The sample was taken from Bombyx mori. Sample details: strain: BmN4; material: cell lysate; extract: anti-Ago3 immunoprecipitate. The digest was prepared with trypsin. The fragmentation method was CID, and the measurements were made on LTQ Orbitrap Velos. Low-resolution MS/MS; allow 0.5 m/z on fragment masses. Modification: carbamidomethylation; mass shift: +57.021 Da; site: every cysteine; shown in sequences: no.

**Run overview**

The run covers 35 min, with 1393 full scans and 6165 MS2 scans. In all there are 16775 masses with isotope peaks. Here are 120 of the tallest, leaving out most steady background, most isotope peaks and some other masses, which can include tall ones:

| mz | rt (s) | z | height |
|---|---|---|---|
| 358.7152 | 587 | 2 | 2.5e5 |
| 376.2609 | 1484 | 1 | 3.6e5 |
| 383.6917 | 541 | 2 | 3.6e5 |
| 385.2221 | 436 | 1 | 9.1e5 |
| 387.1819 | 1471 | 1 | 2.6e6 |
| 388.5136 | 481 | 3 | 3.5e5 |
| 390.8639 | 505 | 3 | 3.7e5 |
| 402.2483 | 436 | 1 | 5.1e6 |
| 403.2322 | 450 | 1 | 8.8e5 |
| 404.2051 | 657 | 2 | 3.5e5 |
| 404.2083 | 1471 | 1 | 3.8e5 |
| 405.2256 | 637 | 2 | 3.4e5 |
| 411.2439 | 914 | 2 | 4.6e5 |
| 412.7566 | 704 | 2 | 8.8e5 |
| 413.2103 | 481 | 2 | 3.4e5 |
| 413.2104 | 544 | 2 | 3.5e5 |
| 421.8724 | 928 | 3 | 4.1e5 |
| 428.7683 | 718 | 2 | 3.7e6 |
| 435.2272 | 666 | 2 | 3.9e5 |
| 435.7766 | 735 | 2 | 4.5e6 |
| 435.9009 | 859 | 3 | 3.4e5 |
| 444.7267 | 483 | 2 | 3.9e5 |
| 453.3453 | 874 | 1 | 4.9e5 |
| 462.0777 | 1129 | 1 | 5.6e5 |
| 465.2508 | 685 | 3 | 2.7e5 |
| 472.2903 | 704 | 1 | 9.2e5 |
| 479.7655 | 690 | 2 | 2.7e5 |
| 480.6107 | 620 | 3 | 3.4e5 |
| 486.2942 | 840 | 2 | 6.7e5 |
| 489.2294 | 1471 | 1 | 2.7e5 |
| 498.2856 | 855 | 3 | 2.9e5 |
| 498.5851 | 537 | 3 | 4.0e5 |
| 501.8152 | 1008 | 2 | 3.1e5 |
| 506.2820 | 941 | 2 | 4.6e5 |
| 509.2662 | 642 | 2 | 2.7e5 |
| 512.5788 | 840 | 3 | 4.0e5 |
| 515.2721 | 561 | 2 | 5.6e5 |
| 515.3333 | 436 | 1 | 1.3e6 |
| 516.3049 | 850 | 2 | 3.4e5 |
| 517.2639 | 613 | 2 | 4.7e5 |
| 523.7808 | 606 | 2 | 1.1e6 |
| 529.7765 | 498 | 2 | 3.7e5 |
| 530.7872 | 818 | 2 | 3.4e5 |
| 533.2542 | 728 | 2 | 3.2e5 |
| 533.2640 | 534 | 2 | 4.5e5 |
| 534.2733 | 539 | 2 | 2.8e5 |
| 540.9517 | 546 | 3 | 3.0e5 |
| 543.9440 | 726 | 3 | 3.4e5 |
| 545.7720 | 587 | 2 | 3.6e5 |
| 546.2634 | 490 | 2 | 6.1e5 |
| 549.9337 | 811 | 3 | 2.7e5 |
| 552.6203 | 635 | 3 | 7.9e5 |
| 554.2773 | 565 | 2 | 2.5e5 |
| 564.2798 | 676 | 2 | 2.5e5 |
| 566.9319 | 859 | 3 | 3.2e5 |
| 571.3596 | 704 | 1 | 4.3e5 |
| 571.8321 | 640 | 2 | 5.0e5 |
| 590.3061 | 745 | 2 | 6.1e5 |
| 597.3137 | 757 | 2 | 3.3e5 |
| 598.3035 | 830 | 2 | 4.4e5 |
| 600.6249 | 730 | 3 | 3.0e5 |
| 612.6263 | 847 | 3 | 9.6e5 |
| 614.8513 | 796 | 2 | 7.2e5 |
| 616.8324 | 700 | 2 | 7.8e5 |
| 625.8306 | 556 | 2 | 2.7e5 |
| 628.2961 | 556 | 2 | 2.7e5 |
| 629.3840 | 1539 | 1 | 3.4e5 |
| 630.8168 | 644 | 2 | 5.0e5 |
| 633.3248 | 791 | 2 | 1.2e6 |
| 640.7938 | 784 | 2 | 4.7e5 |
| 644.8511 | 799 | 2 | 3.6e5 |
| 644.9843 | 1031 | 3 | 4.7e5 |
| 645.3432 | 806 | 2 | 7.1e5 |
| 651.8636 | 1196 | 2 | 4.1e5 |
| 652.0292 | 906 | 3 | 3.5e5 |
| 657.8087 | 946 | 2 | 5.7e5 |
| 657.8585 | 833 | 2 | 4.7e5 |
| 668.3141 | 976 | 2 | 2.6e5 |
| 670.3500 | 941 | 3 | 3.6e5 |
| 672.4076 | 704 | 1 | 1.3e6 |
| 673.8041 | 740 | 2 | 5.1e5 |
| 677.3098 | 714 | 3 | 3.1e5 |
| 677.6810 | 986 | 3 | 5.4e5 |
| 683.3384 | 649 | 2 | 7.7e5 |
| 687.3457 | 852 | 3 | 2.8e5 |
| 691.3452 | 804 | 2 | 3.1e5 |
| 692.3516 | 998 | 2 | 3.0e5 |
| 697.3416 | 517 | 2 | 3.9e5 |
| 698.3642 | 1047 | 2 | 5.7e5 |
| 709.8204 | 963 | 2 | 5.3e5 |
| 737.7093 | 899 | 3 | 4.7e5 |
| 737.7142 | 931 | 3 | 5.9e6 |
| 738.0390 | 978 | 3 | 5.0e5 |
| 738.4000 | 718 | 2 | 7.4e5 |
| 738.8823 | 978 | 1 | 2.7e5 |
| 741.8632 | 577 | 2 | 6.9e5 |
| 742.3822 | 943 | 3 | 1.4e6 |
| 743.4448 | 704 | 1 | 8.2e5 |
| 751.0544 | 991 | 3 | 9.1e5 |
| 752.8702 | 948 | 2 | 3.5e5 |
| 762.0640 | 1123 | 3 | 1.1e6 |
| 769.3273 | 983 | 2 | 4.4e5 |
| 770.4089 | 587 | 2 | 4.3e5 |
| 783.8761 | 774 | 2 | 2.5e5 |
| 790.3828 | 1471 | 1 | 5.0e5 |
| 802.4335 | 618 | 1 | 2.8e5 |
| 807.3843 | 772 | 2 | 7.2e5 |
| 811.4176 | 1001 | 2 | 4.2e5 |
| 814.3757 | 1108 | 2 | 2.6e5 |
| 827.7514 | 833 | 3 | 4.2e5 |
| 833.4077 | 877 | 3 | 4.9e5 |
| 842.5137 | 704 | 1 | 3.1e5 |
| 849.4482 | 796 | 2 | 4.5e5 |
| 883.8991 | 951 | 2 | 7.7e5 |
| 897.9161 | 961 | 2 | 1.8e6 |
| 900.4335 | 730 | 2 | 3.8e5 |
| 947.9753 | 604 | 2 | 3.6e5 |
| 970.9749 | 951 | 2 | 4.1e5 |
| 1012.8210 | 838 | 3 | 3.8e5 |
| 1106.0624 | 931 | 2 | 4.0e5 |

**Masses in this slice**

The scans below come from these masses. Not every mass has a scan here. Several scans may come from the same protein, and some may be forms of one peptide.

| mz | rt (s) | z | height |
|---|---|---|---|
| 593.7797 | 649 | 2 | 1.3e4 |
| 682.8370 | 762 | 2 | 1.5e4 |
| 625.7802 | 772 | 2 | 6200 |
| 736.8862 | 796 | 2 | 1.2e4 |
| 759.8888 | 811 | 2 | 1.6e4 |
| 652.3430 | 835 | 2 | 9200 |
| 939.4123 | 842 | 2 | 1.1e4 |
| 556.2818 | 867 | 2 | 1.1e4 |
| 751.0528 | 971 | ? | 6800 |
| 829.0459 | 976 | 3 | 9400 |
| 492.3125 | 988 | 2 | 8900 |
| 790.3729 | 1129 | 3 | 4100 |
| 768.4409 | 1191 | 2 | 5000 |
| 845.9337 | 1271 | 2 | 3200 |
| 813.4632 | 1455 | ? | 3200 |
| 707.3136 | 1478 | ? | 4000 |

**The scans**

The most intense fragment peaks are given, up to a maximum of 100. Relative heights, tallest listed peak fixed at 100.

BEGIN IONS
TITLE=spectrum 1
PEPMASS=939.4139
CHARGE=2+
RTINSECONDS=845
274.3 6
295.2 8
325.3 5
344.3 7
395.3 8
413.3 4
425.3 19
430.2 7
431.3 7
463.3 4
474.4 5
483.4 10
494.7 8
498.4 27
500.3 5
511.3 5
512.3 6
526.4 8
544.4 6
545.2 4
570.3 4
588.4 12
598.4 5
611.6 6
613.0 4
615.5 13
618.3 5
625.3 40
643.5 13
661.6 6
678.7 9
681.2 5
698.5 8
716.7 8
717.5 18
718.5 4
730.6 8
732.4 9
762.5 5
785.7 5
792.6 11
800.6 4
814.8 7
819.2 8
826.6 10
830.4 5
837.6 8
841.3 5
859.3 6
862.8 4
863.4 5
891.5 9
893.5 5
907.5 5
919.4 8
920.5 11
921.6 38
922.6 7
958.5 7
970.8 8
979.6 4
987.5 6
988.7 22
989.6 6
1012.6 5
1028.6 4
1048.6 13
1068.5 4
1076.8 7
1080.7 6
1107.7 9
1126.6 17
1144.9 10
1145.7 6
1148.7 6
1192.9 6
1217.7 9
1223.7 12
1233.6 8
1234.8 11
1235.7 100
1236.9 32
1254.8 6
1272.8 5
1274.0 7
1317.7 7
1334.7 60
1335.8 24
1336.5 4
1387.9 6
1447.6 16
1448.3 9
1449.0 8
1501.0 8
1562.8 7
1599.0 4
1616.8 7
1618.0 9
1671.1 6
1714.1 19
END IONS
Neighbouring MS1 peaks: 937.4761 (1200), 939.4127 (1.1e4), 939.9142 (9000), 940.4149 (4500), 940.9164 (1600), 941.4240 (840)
Peptide: EGEDIVSCGTLEYYDK
Estimated confidence: high, 99%
From: Eukaryotic translation initiation factor 3 subunit D (eIF3-S7, Q0ZB77)
What each peak is: y3 +YDK (425.3), y4 +Y (588.4), y5 +E (717.5), y6 +L (830.4), y8 +GT (988.7), y9 +C (1148.7), y10 +S (1235.7), y11 +V (1334.7), y13 +DI (1562.8), b4 (431.3), b5 +I (544.4), b6 +V (643.5), b7 +S (730.6), b10 +CGT (1048.6), b14 (1616.8), y10-H2O (1217.7), y11-NH3 (1317.7), y14-H2O 2+ (837.6), b4-H2O (413.3), b5-H2O (526.4), b6-H2O (625.3), b12-H2O (1272.8), b14-H2O (1599.0), a6 (615.5), y5 iso1 (718.5), y8 iso1 (989.6), y10 iso1 (1236.9), y11 iso1 (1335.8)

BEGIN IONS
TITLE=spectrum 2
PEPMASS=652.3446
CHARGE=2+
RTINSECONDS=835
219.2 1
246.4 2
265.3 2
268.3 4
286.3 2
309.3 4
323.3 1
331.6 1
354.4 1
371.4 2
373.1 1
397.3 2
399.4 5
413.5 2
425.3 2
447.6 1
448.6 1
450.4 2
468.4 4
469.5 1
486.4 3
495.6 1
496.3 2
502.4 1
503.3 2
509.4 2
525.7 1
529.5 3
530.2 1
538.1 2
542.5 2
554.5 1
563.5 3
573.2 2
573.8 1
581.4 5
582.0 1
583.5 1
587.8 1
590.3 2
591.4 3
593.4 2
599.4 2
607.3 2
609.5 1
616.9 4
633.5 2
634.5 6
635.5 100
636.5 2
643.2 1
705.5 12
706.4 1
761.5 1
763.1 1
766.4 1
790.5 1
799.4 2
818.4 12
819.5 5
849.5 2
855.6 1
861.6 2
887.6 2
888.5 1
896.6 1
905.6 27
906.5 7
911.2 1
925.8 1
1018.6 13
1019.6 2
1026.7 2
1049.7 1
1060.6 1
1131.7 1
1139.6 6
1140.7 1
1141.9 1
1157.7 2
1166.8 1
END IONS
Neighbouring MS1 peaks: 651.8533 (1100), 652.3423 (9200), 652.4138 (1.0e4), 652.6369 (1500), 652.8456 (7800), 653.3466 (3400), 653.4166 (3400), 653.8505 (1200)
Peptide: ATILSIDDNDVK
Estimated confidence: high, 99%
From: Tudor domain-containing protein (A0A8R2LXM0)
What each peak is: y2 +VK (246.4), y6 (705.5), y7 +I (818.4), y8 +S (905.6), y9 +L (1018.6), y11 2+ +TI (616.9), b3 +ATI (286.3), b4 +L (399.4), b5 +S (486.4), b6 +I (599.4), b3-H2O (268.3), b5-H2O (468.4), b6-H2O (581.4), b11-H2O (1139.6), a4 (371.4), b5-H2O iso1 (469.5), y6 iso1 (706.4), y7 iso1 (819.5), y8 iso1 (906.5), y9 iso1 (1019.6)

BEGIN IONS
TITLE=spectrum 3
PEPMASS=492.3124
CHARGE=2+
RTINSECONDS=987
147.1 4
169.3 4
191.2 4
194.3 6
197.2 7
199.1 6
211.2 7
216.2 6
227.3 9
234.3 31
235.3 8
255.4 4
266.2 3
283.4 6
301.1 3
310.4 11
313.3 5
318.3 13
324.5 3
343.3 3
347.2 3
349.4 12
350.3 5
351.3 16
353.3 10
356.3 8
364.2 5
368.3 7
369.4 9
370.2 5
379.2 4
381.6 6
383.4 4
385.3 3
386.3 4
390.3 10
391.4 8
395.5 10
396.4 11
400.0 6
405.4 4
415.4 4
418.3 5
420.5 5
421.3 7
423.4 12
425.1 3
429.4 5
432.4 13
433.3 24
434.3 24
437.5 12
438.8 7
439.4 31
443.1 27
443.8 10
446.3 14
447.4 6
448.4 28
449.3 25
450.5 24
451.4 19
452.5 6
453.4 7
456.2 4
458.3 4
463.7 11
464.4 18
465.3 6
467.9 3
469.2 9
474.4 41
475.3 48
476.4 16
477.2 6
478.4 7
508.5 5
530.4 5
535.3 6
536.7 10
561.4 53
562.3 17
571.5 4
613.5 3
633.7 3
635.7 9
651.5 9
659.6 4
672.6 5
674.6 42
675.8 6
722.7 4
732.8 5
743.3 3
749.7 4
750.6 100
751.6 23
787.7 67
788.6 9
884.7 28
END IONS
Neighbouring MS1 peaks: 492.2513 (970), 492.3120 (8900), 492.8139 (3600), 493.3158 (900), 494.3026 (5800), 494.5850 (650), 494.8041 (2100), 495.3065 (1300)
Peptide: VPLLLVDSK
Estimated confidence: high, 99%
From: Coatomer subunit alpha (COPA, D2Y4R2)
What each peak is: y2 +SK (234.3), y3 +D (349.4), y4 +V (448.4), y5 +L (561.4), y6 +L (674.6), y7 +L (787.7), y8 +P (884.7), y8 2+ (443.1), b2 +VP (197.2), b3 +L (310.4), b4 +L (423.4), b6 +LV (635.7), b7 +D (750.6), b4-H2O (405.4), a2 (169.3), y5 iso1 (562.3), y6 iso1 (675.8), b7 iso1 (751.6), y7 iso1 (788.6)

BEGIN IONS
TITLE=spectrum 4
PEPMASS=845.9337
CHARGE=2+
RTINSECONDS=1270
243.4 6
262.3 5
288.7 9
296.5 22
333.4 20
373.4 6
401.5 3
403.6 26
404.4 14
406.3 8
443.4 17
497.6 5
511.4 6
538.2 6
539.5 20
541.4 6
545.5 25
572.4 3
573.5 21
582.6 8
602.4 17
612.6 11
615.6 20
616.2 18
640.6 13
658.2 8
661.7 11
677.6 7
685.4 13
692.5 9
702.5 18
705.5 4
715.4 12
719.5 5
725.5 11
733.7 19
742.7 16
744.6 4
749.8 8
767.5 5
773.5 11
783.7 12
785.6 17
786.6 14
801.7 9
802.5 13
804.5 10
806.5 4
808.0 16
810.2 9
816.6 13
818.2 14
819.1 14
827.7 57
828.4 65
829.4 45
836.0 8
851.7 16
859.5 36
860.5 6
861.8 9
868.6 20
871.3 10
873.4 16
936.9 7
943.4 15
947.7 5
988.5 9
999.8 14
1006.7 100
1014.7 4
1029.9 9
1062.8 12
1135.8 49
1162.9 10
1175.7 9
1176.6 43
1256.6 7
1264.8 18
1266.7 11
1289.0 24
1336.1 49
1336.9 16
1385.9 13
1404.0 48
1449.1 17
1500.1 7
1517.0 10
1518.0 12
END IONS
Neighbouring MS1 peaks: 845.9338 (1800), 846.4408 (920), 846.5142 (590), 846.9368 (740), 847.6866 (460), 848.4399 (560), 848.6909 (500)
Peptide: LEIAEEFDEVIDLR
Estimated confidence: high, 99%
From: Tudor domain-containing protein (A0A8R2LXM0)
What each peak is: y3 +DLR (403.6), y5 +VI (615.6), y6 +E (744.6), y7 +D (859.5), y8 +F (1006.7), y9 +E (1135.8), y10 +E (1264.8), y11 +A (1336.1), y12 +I (1449.1), b2 +LE (243.4), b6 (685.4), b8 +FD (947.7), b10 +EV (1175.7), b11 +I (1289.0), b12 +D (1404.0), b13 +L (1517.0), b12-H2O (1385.9), y7 iso1 (860.5), b13 iso1 (1518.0)

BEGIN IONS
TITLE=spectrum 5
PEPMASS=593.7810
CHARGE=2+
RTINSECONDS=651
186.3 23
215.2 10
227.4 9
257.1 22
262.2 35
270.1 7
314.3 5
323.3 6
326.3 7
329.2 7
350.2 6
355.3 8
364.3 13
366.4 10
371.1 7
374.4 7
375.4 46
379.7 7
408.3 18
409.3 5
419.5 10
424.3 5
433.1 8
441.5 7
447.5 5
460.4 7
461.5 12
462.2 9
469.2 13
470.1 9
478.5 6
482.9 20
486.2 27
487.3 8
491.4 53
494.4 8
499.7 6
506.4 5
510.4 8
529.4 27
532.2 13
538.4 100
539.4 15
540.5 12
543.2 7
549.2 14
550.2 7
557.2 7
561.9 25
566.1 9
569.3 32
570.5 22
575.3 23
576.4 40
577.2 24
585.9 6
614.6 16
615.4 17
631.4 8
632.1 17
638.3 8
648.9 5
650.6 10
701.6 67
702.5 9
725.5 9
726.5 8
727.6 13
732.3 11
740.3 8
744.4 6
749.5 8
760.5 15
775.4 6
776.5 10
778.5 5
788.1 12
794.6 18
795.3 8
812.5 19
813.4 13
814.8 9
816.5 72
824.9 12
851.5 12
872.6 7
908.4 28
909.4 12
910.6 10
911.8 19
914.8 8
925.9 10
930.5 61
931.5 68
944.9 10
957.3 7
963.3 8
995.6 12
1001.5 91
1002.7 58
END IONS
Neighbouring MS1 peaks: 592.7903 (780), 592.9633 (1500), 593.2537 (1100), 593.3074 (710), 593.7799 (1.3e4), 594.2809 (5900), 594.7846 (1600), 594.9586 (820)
Peptide: GQANDYYLSR
Estimated confidence: high, 99%
From: Tudor domain-containing protein (A0A8R2LXM0)
What each peak is: y2 +SR (262.2), y3 +L (375.4), y4 +Y (538.4), y5 +Y (701.6), y6 +D (816.5), y7 +N (930.5), y8 +A (1001.5), b2 +GQ (186.3), b3 +A (257.1), b4 +N (371.1), b5 +D (486.2), b7 +YY (812.5), b5-NH3 (469.2), b6-H2O (631.4), b7-NH3 (795.3), b8-NH3 (908.4), b9-NH3 (995.6), b5 iso1 (487.3), y4 iso1 (539.4), y5 iso1 (702.5), b8-NH3 iso1 (909.4), y8 iso1 (1002.7)

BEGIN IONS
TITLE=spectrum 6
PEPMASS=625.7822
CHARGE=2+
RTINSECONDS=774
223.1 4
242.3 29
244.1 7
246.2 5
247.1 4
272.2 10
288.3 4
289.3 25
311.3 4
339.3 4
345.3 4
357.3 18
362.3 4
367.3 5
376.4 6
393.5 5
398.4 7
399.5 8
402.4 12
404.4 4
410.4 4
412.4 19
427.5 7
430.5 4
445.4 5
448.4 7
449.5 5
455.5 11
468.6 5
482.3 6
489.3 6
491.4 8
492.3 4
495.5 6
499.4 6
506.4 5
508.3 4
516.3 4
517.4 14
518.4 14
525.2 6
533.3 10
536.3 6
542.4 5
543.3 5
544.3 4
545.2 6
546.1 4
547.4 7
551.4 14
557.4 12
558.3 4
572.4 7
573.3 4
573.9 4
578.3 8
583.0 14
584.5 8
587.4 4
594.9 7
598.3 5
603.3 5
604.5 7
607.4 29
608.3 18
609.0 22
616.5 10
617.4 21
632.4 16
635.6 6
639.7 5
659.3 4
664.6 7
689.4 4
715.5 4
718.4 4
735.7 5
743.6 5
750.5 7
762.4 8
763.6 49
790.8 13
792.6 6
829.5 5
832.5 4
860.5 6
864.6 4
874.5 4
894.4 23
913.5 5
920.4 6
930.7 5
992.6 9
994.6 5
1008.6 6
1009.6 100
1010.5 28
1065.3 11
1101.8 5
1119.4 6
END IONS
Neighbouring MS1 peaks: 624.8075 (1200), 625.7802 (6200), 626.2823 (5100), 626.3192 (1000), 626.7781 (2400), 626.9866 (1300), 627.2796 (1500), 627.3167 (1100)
Peptide: LQDMMDDINR
Estimated confidence: high, 99%
From: Tudor domain-containing protein (A0A8R2LXM0)
What each peak is: y2 +NR (289.3), y3 +I (402.4), y4 +D (517.4), y5 +D (632.4), y6 +M (763.6), y7 +M (894.4), y8 +D (1009.6), b2 +LQ (242.3), b3 +D (357.3), y2-NH3 (272.2), y4-H2O (499.4), y8-NH3 (992.6), b3-H2O (339.3), y8 iso1 (1010.5)

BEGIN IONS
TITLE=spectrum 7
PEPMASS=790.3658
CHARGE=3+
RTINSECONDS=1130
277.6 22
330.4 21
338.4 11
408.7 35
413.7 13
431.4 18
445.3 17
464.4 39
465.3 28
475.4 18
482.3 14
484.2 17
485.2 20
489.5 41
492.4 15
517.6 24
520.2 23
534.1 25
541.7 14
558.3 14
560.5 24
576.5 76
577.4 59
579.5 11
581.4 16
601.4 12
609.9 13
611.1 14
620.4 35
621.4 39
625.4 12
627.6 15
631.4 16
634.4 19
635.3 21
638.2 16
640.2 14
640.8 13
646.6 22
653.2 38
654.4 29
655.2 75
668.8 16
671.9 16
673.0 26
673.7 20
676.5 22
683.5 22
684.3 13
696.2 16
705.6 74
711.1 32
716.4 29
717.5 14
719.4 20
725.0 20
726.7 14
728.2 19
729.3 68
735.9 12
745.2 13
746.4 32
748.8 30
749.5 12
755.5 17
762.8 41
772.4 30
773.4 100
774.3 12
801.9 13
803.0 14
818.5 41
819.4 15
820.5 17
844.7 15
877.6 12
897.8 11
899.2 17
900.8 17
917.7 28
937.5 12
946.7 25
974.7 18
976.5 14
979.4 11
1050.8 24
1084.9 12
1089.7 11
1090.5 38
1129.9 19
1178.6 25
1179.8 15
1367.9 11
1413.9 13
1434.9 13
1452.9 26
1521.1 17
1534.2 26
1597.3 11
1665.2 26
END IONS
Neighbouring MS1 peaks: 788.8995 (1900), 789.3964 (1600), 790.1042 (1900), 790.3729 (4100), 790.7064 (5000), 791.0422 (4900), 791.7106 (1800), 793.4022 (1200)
Peptide: VSIFEPDEGAYDEVIQLCER
Estimated confidence: fairly high, 90%
From: Tudor domain-containing protein (A0A8R2LXM0)
What each peak is: y3 +CER (464.4), y5 +QL (705.6), y6 +I (818.5), y15 2+ (897.8), b5 (576.5), b6 +P (673.7), b9 +DEG (974.7), y7 or b8 (917.7), y12 or b13 (1452.9), y6 iso1 (819.4)

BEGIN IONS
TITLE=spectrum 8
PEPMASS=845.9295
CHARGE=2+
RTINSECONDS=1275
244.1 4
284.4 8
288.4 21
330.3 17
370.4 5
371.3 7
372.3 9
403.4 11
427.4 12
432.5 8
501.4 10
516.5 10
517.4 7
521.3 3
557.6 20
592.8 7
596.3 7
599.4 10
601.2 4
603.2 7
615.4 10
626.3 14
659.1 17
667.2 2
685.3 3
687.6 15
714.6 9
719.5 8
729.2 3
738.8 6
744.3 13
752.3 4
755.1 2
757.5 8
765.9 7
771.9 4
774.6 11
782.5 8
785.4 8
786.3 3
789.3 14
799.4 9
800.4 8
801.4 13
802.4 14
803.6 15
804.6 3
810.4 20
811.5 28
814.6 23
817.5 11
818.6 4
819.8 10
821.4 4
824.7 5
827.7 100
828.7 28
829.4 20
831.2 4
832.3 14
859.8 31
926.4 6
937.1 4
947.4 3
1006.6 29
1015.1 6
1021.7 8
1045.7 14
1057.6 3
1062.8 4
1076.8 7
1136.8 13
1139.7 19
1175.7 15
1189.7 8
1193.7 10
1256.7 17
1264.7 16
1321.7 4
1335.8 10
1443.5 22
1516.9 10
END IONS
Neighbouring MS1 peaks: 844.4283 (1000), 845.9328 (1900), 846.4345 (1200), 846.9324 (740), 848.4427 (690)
The same precursor as scan 4 and at about the same time. The peaks in common include scan 4's b10, b13, y3, y5, y7, y8, y10 and y11.
Peptide: LEIAEEFDEVIDLR
Estimated confidence: fairly high, 90%
From: Tudor domain-containing protein (A0A8R2LXM0)
What each peak is: y2 +LR (288.4), y3 +D (403.4), y4 +I (516.5), y5 +V (615.4), y7 +DE (859.8), y8 +F (1006.6), y10 +EE (1264.7), y11 +A (1335.8), b4 (427.4), b10 (1175.7), b13 +IDL (1516.9), b7-H2O (814.6)

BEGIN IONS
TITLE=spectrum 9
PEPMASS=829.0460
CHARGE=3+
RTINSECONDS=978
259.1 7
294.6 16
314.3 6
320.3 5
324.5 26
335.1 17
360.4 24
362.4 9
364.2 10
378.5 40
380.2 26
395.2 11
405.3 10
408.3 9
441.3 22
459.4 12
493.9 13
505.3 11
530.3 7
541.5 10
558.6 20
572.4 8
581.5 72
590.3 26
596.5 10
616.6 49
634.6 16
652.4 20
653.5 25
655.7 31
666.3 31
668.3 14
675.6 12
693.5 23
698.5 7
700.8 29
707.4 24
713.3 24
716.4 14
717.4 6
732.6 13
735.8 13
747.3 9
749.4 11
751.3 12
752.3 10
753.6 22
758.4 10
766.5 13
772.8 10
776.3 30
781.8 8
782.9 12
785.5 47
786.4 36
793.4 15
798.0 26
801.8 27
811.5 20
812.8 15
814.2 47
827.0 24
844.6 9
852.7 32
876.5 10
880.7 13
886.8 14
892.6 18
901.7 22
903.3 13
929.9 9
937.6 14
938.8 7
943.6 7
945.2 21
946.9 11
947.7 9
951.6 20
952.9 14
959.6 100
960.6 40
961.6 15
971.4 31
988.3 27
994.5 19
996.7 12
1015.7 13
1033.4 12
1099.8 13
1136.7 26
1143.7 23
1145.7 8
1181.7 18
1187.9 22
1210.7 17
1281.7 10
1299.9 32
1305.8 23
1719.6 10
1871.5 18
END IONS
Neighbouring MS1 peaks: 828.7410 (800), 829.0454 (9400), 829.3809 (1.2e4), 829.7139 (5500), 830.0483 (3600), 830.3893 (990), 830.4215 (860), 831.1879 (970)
Peptide: FQEPN[Deamidated]PFVSEQEDGEVASVGYR
Estimated confidence: medium, 65%
Runners-up: FQEPNPFVSEQ[Deamidated]EDGEVASVGYR (very low, 20%)
From: Eukaryotic translation initiation factor 3 subunit D (eIF3-S7, Q0ZB77)
What each peak is (best match): y3 +GYR (395.2), y5 +SV (581.5), y6 +A (652.4), y7 +V (751.3), y8 +E (880.7), y9 +G (937.6), y11 +ED (1181.7), y12 2+ +Q (655.7), y15 2+ +VSE (812.8), y16 2+ +F (886.8), b3 +FQE (405.3), b17 2+ (952.9), b18 2+ +S (996.7), y2-H2O (320.3), b2-NH3 (259.1), y9 iso1 (938.8)

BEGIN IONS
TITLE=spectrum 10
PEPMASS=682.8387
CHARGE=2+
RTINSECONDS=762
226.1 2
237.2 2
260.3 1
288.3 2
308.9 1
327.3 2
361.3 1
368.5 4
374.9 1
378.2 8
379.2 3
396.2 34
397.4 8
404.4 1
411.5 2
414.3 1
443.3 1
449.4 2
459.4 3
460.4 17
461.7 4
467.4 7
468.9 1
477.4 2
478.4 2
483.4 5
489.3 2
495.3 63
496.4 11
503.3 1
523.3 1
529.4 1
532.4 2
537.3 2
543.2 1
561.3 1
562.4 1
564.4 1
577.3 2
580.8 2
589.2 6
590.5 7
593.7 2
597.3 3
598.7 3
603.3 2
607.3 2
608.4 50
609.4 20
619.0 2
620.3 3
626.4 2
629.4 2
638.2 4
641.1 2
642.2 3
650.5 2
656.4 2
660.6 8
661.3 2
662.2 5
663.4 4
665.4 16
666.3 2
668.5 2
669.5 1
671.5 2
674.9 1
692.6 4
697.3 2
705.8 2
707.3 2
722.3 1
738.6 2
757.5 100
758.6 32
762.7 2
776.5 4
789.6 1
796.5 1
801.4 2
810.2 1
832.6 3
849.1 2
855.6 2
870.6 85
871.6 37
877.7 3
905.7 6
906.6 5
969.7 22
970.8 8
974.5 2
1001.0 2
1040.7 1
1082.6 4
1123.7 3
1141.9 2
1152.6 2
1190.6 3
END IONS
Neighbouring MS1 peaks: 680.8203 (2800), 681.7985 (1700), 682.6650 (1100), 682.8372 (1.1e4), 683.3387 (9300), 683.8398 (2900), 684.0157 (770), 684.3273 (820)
Peptide: [Acetyl]-SEHVLPAEGPMR
Estimated confidence: high, 99%
From: Eukaryotic translation initiation factor 3 subunit D (eIF3-S7, Q0ZB77)
What each peak is: y4 (460.4), y6 +AE (660.6), y7 +P (757.5), y8 +L (870.6), y9 +V (969.7), b3 +[Acetyl]-SEH (396.2), b4 +V (495.3), b5 +L (608.4), b7 +PA (776.5), b8 +E (905.7), b11 +GPM (1190.6), b3-H2O (378.2), b4-H2O (477.4), b5-H2O (590.5), a4 (467.4), b3 iso1 (397.4), b4 iso1 (496.4), b5 iso1 (609.4), y7 iso1 (758.6), y8 iso1 (871.6), y9 iso1 (970.8)

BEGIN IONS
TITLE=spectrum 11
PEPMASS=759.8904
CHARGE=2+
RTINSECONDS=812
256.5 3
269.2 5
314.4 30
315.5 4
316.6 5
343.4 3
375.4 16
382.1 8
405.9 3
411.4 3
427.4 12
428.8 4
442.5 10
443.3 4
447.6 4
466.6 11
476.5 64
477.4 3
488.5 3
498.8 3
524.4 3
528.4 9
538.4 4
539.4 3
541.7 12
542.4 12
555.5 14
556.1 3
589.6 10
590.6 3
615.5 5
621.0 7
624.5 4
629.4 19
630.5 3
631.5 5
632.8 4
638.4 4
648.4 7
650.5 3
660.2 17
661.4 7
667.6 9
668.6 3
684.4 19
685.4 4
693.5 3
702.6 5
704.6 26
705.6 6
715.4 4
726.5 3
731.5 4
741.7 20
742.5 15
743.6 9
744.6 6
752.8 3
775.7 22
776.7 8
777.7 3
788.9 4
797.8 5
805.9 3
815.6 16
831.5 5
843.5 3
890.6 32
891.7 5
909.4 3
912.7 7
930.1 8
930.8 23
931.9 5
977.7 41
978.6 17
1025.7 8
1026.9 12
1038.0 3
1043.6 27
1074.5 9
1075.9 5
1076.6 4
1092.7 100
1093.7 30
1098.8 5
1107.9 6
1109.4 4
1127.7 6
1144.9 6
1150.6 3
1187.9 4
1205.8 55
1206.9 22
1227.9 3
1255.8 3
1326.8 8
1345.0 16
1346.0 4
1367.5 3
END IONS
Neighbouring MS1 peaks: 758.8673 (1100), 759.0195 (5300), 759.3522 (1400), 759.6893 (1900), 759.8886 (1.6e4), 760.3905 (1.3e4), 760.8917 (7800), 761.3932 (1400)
Peptide: AEILDSDADITTVR
Estimated confidence: high, 99%
From: Tudor domain-containing protein (A0A8R2LXM0)
What each peak is: y3 +TVR (375.4), y4 +T (476.5), y5 +I (589.6), y6 +D (704.6), y7 +A (775.7), y8 +D (890.6), y9 +S (977.7), y10 +D (1092.7), y11 +L (1205.8), y12 2+ +I (660.2), b3 +AEI (314.4), b4 +L (427.4), b5 +D (542.4), b6 +S (629.4), b8 +DA (815.6), b9 +D (930.8), b10 +I (1043.6), b11 +T (1144.9), b13 +TV (1345.0), b5-H2O (524.4), b7-H2O (726.5), b9-H2O (912.7), b10-H2O (1025.7), b12-H2O (1227.9), b13-H2O (1326.8), y4 iso1 (477.4), y5 iso1 (590.6), b6 iso1 (630.5), y6 iso1 (705.6), y7 iso1 (776.7), y8 iso1 (891.7), b9 iso1 (931.9), y9 iso1 (978.6), y10 iso1 (1093.7), y11 iso1 (1206.9), b13 iso1 (1346.0)

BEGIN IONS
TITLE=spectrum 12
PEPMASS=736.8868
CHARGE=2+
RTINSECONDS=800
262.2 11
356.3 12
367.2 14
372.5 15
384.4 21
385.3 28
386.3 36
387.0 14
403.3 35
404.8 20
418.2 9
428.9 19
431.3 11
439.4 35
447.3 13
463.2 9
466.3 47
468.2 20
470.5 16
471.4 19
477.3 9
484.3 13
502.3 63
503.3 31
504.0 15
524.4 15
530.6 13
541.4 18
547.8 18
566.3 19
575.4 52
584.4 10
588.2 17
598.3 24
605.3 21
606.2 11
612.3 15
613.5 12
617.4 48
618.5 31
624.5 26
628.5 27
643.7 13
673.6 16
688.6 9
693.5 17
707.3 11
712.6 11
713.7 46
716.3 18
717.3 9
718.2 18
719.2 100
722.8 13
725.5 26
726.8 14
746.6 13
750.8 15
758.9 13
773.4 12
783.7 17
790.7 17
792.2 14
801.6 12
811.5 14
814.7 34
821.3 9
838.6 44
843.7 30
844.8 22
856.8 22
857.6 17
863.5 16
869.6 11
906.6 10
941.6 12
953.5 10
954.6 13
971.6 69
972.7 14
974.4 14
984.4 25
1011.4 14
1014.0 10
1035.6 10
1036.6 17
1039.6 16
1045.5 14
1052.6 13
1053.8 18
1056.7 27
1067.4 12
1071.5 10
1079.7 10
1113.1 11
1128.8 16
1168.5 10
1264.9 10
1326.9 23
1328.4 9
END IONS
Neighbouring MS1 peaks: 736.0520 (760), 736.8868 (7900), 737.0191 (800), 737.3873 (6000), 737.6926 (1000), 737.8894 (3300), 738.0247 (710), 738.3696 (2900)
Peptide: EADSVQLLDVQQK
Estimated confidence: high, 98%
From: Coatomer subunit alpha (COPA, D2Y4R2)
What each peak is: y5 (617.4), y7 +LL (843.7), y8 +Q (971.6), b5-H2O (484.3), b6-H2O (612.3), b8-H2O (838.6), b4-H2O or y3-H2O (385.3), b4 or y3 (403.3), b5 or y4 (502.3), b9-NH3 or y8-NH3 (954.6), b10-H2O or y9-H2O (1052.6), b12 or y12-NH3 (1326.9), y8 iso1 (972.7)

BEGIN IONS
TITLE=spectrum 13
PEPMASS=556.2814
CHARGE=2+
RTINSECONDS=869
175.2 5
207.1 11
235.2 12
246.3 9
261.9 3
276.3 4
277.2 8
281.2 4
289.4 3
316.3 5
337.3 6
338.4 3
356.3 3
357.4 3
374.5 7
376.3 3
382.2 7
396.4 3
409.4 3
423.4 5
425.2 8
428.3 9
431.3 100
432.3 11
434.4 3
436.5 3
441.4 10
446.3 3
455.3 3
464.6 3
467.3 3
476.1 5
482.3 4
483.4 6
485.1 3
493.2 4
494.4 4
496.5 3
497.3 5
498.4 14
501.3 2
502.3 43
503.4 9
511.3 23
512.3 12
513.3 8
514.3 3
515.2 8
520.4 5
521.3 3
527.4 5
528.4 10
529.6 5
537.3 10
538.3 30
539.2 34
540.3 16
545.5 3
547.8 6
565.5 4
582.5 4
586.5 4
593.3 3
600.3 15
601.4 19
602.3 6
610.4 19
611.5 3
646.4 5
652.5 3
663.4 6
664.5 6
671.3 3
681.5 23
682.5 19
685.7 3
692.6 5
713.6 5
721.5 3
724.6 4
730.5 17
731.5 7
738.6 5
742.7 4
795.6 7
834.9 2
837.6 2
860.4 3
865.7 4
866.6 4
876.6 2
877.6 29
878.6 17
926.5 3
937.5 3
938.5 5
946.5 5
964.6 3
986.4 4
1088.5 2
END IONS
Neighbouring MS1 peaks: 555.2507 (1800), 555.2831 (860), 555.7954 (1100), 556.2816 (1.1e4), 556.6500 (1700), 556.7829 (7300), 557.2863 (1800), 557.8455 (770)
Peptide: SFFEVAGQAR
Estimated confidence: high, 99%
From: Coatomer subunit alpha (COPA, D2Y4R2)
What each peak is: y1 +R (175.2), y2 +A (246.3), y4 +GQ (431.3), y5 +A (502.3), y6 +V (601.4), y7 +E (730.5), y8 +F (877.6), b2 +SF (235.2), b3 +F (382.2), b4 +E (511.3), b5 +V (610.4), b6 +A (681.5), b8 +GQ (866.6), b9 +A (937.5), y3-H2O (356.3), b6-H2O (663.4), a2 (207.1), a4 (483.4), y4 iso1 (432.3), y5 iso1 (503.4), y6 iso1 (602.3), b5 iso1 (611.5), y7 iso1 (731.5), y8 iso1 (878.6)

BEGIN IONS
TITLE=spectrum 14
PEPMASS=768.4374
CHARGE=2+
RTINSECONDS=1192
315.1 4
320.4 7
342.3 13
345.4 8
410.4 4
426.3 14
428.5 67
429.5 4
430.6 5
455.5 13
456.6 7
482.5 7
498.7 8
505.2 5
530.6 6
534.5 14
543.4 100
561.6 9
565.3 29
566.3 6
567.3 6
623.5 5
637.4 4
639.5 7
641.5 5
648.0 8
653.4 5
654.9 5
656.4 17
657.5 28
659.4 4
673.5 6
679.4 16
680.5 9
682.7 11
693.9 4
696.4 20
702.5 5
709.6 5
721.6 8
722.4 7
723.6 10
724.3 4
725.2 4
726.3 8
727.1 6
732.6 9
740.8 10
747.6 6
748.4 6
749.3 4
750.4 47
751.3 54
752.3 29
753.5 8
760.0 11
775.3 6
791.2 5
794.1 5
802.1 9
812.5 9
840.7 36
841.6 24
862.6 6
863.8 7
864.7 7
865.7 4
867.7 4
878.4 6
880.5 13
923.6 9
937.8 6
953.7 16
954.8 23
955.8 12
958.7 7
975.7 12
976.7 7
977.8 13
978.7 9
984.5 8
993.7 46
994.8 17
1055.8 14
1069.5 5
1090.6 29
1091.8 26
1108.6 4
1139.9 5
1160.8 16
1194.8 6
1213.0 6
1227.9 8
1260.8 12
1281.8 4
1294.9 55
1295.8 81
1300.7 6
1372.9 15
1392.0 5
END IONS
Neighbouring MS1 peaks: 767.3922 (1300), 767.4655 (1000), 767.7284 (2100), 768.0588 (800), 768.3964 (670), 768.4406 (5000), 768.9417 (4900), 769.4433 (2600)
Peptide: QLPEDIALIDPLAK
Estimated confidence: high, 99%
From: Tudor domain-containing protein (A0A8R2LXM0)
What each peak is: y4 (428.5), y5 +D (543.4), y6 +I (656.4), y8 +AL (840.7), y9 +I (953.7), y12 +PED (1294.9), y12 2+ (648.0), b6 (696.4), b8 +AL (880.5), b9 +I (993.7), b10 +D (1108.6), y4-H2O (410.4), b5-H2O (565.3), b6-NH3 (679.4), b8-H2O (862.6), b9-H2O (975.7), b10-H2O (1090.6), b12-H2O (1300.7), b13-NH3 (1372.9), y4 iso1 (429.5), b6-NH3 iso1 (680.5), y8 iso1 (841.6), b9 iso1 (994.8)

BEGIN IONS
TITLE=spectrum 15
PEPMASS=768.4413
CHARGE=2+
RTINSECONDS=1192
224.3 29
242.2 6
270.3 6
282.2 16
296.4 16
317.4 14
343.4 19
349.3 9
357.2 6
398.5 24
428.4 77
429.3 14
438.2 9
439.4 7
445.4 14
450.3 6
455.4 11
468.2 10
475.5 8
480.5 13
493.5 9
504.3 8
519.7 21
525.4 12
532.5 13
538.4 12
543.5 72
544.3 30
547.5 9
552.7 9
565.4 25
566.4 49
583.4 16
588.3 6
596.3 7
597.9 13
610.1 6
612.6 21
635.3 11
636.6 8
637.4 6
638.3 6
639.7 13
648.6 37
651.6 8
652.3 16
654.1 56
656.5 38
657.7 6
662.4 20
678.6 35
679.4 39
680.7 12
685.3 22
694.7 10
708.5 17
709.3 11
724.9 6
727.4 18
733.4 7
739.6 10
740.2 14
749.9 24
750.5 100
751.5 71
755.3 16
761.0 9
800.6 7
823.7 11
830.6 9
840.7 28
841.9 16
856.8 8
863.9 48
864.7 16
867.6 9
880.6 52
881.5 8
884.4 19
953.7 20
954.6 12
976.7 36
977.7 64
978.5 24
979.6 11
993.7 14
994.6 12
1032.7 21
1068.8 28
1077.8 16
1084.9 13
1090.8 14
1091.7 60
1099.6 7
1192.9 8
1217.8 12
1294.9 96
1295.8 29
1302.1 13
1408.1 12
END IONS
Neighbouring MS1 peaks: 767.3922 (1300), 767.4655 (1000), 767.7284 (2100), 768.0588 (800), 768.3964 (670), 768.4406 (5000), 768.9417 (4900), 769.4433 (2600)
Same precursor as scan 14 and at about the same time. Recurring here: that scan's b8, b9, y4, y5, y6, y8, y9 and y12.
Peptide: QLPEDIALIDPLAK
Estimated confidence: high, 99%
From: Tudor domain-containing protein (A0A8R2LXM0)
What each peak is: y4 (428.4), y5 +D (543.5), y6 +I (656.5), y8 +AL (840.7), y9 +I (953.7), y10 +D (1068.8), y12 +PE (1294.9), y13 +L (1408.1), b2 +QL (242.2), b5 +PED (583.4), b8 +IAL (880.6), b9 +I (993.7), y8-NH3 (823.7), b2-H2O (224.3), b4-H2O (450.3), b5-H2O (565.4), b5-NH3 (566.4), b6-H2O (678.6), b6-NH3 (679.4), b7-NH3 (750.5), b9-NH3 (976.7), b10-H2O (1090.8), b10-NH3 (1091.7), a7 (739.6), y4 iso1 (429.3), y5 iso1 (544.3), y6 iso1 (657.7), y8 iso1 (841.9), b8 iso1 (881.5), y9 iso1 (954.6), y12 iso1 (1295.8)

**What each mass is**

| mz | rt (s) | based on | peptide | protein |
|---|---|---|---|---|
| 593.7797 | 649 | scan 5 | GQANDYYLSR | Tudor domain-containing protein (A0A8R2LXM0) |
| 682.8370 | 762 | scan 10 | [Acetyl]-SEHVLPAEGPMR | eIF3-S7 |
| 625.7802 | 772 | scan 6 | LQDMMDDINR | Tudor domain-containing protein (A0A8R2LXM0) |
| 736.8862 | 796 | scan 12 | EADSVQLLDVQQK | COPA |
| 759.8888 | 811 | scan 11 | AEILDSDADITTVR | Tudor domain-containing protein (A0A8R2LXM0) |
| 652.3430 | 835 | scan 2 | ATILSIDDNDVK | Tudor domain-containing protein (A0A8R2LXM0) |
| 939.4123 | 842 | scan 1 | EGEDIVSCGTLEYYDK | eIF3-S7 |
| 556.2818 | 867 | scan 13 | SFFEVAGQAR | COPA |
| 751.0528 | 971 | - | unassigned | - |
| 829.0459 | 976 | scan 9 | FQEPN[Deamidated]PFVSEQEDGEVASVGYR (uncertain) | eIF3-S7 |
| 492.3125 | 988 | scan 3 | VPLLLVDSK | COPA |
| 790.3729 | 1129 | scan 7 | VSIFEPDEGAYDEVIQLCER | Tudor domain-containing protein (A0A8R2LXM0) |
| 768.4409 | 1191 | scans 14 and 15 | QLPEDIALIDPLAK | Tudor domain-containing protein (A0A8R2LXM0) |
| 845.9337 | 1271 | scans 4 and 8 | LEIAEEFDEVIDLR | Tudor domain-containing protein (A0A8R2LXM0) |
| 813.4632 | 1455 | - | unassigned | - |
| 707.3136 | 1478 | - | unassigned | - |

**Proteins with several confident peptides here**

- Scans 1, 9 and 10: 3 peptides of Eukaryotic translation initiation factor 3 subunit D (eIF3-S7, Q0ZB77). These scans cover residues 2-13, 181-196 and 331-352 of its 549 residues.
- Scans 2, 4, 5, 6, 7, 8, 11, 14 and 15: 7 peptides of Tudor domain-containing protein (A0A8R2LXM0). These scans cover residues 119-128, 355-364, 1344-1363, 1435-1446, 1627-1640, 1964-1977 and 2023-2036 of its 2370 residues.
- Scans 3, 12 and 13: 3 peptides of Coatomer subunit alpha (COPA, D2Y4R2). These scans cover residues 469-481, 824-833 and 1041-1049 of its 1230 residues.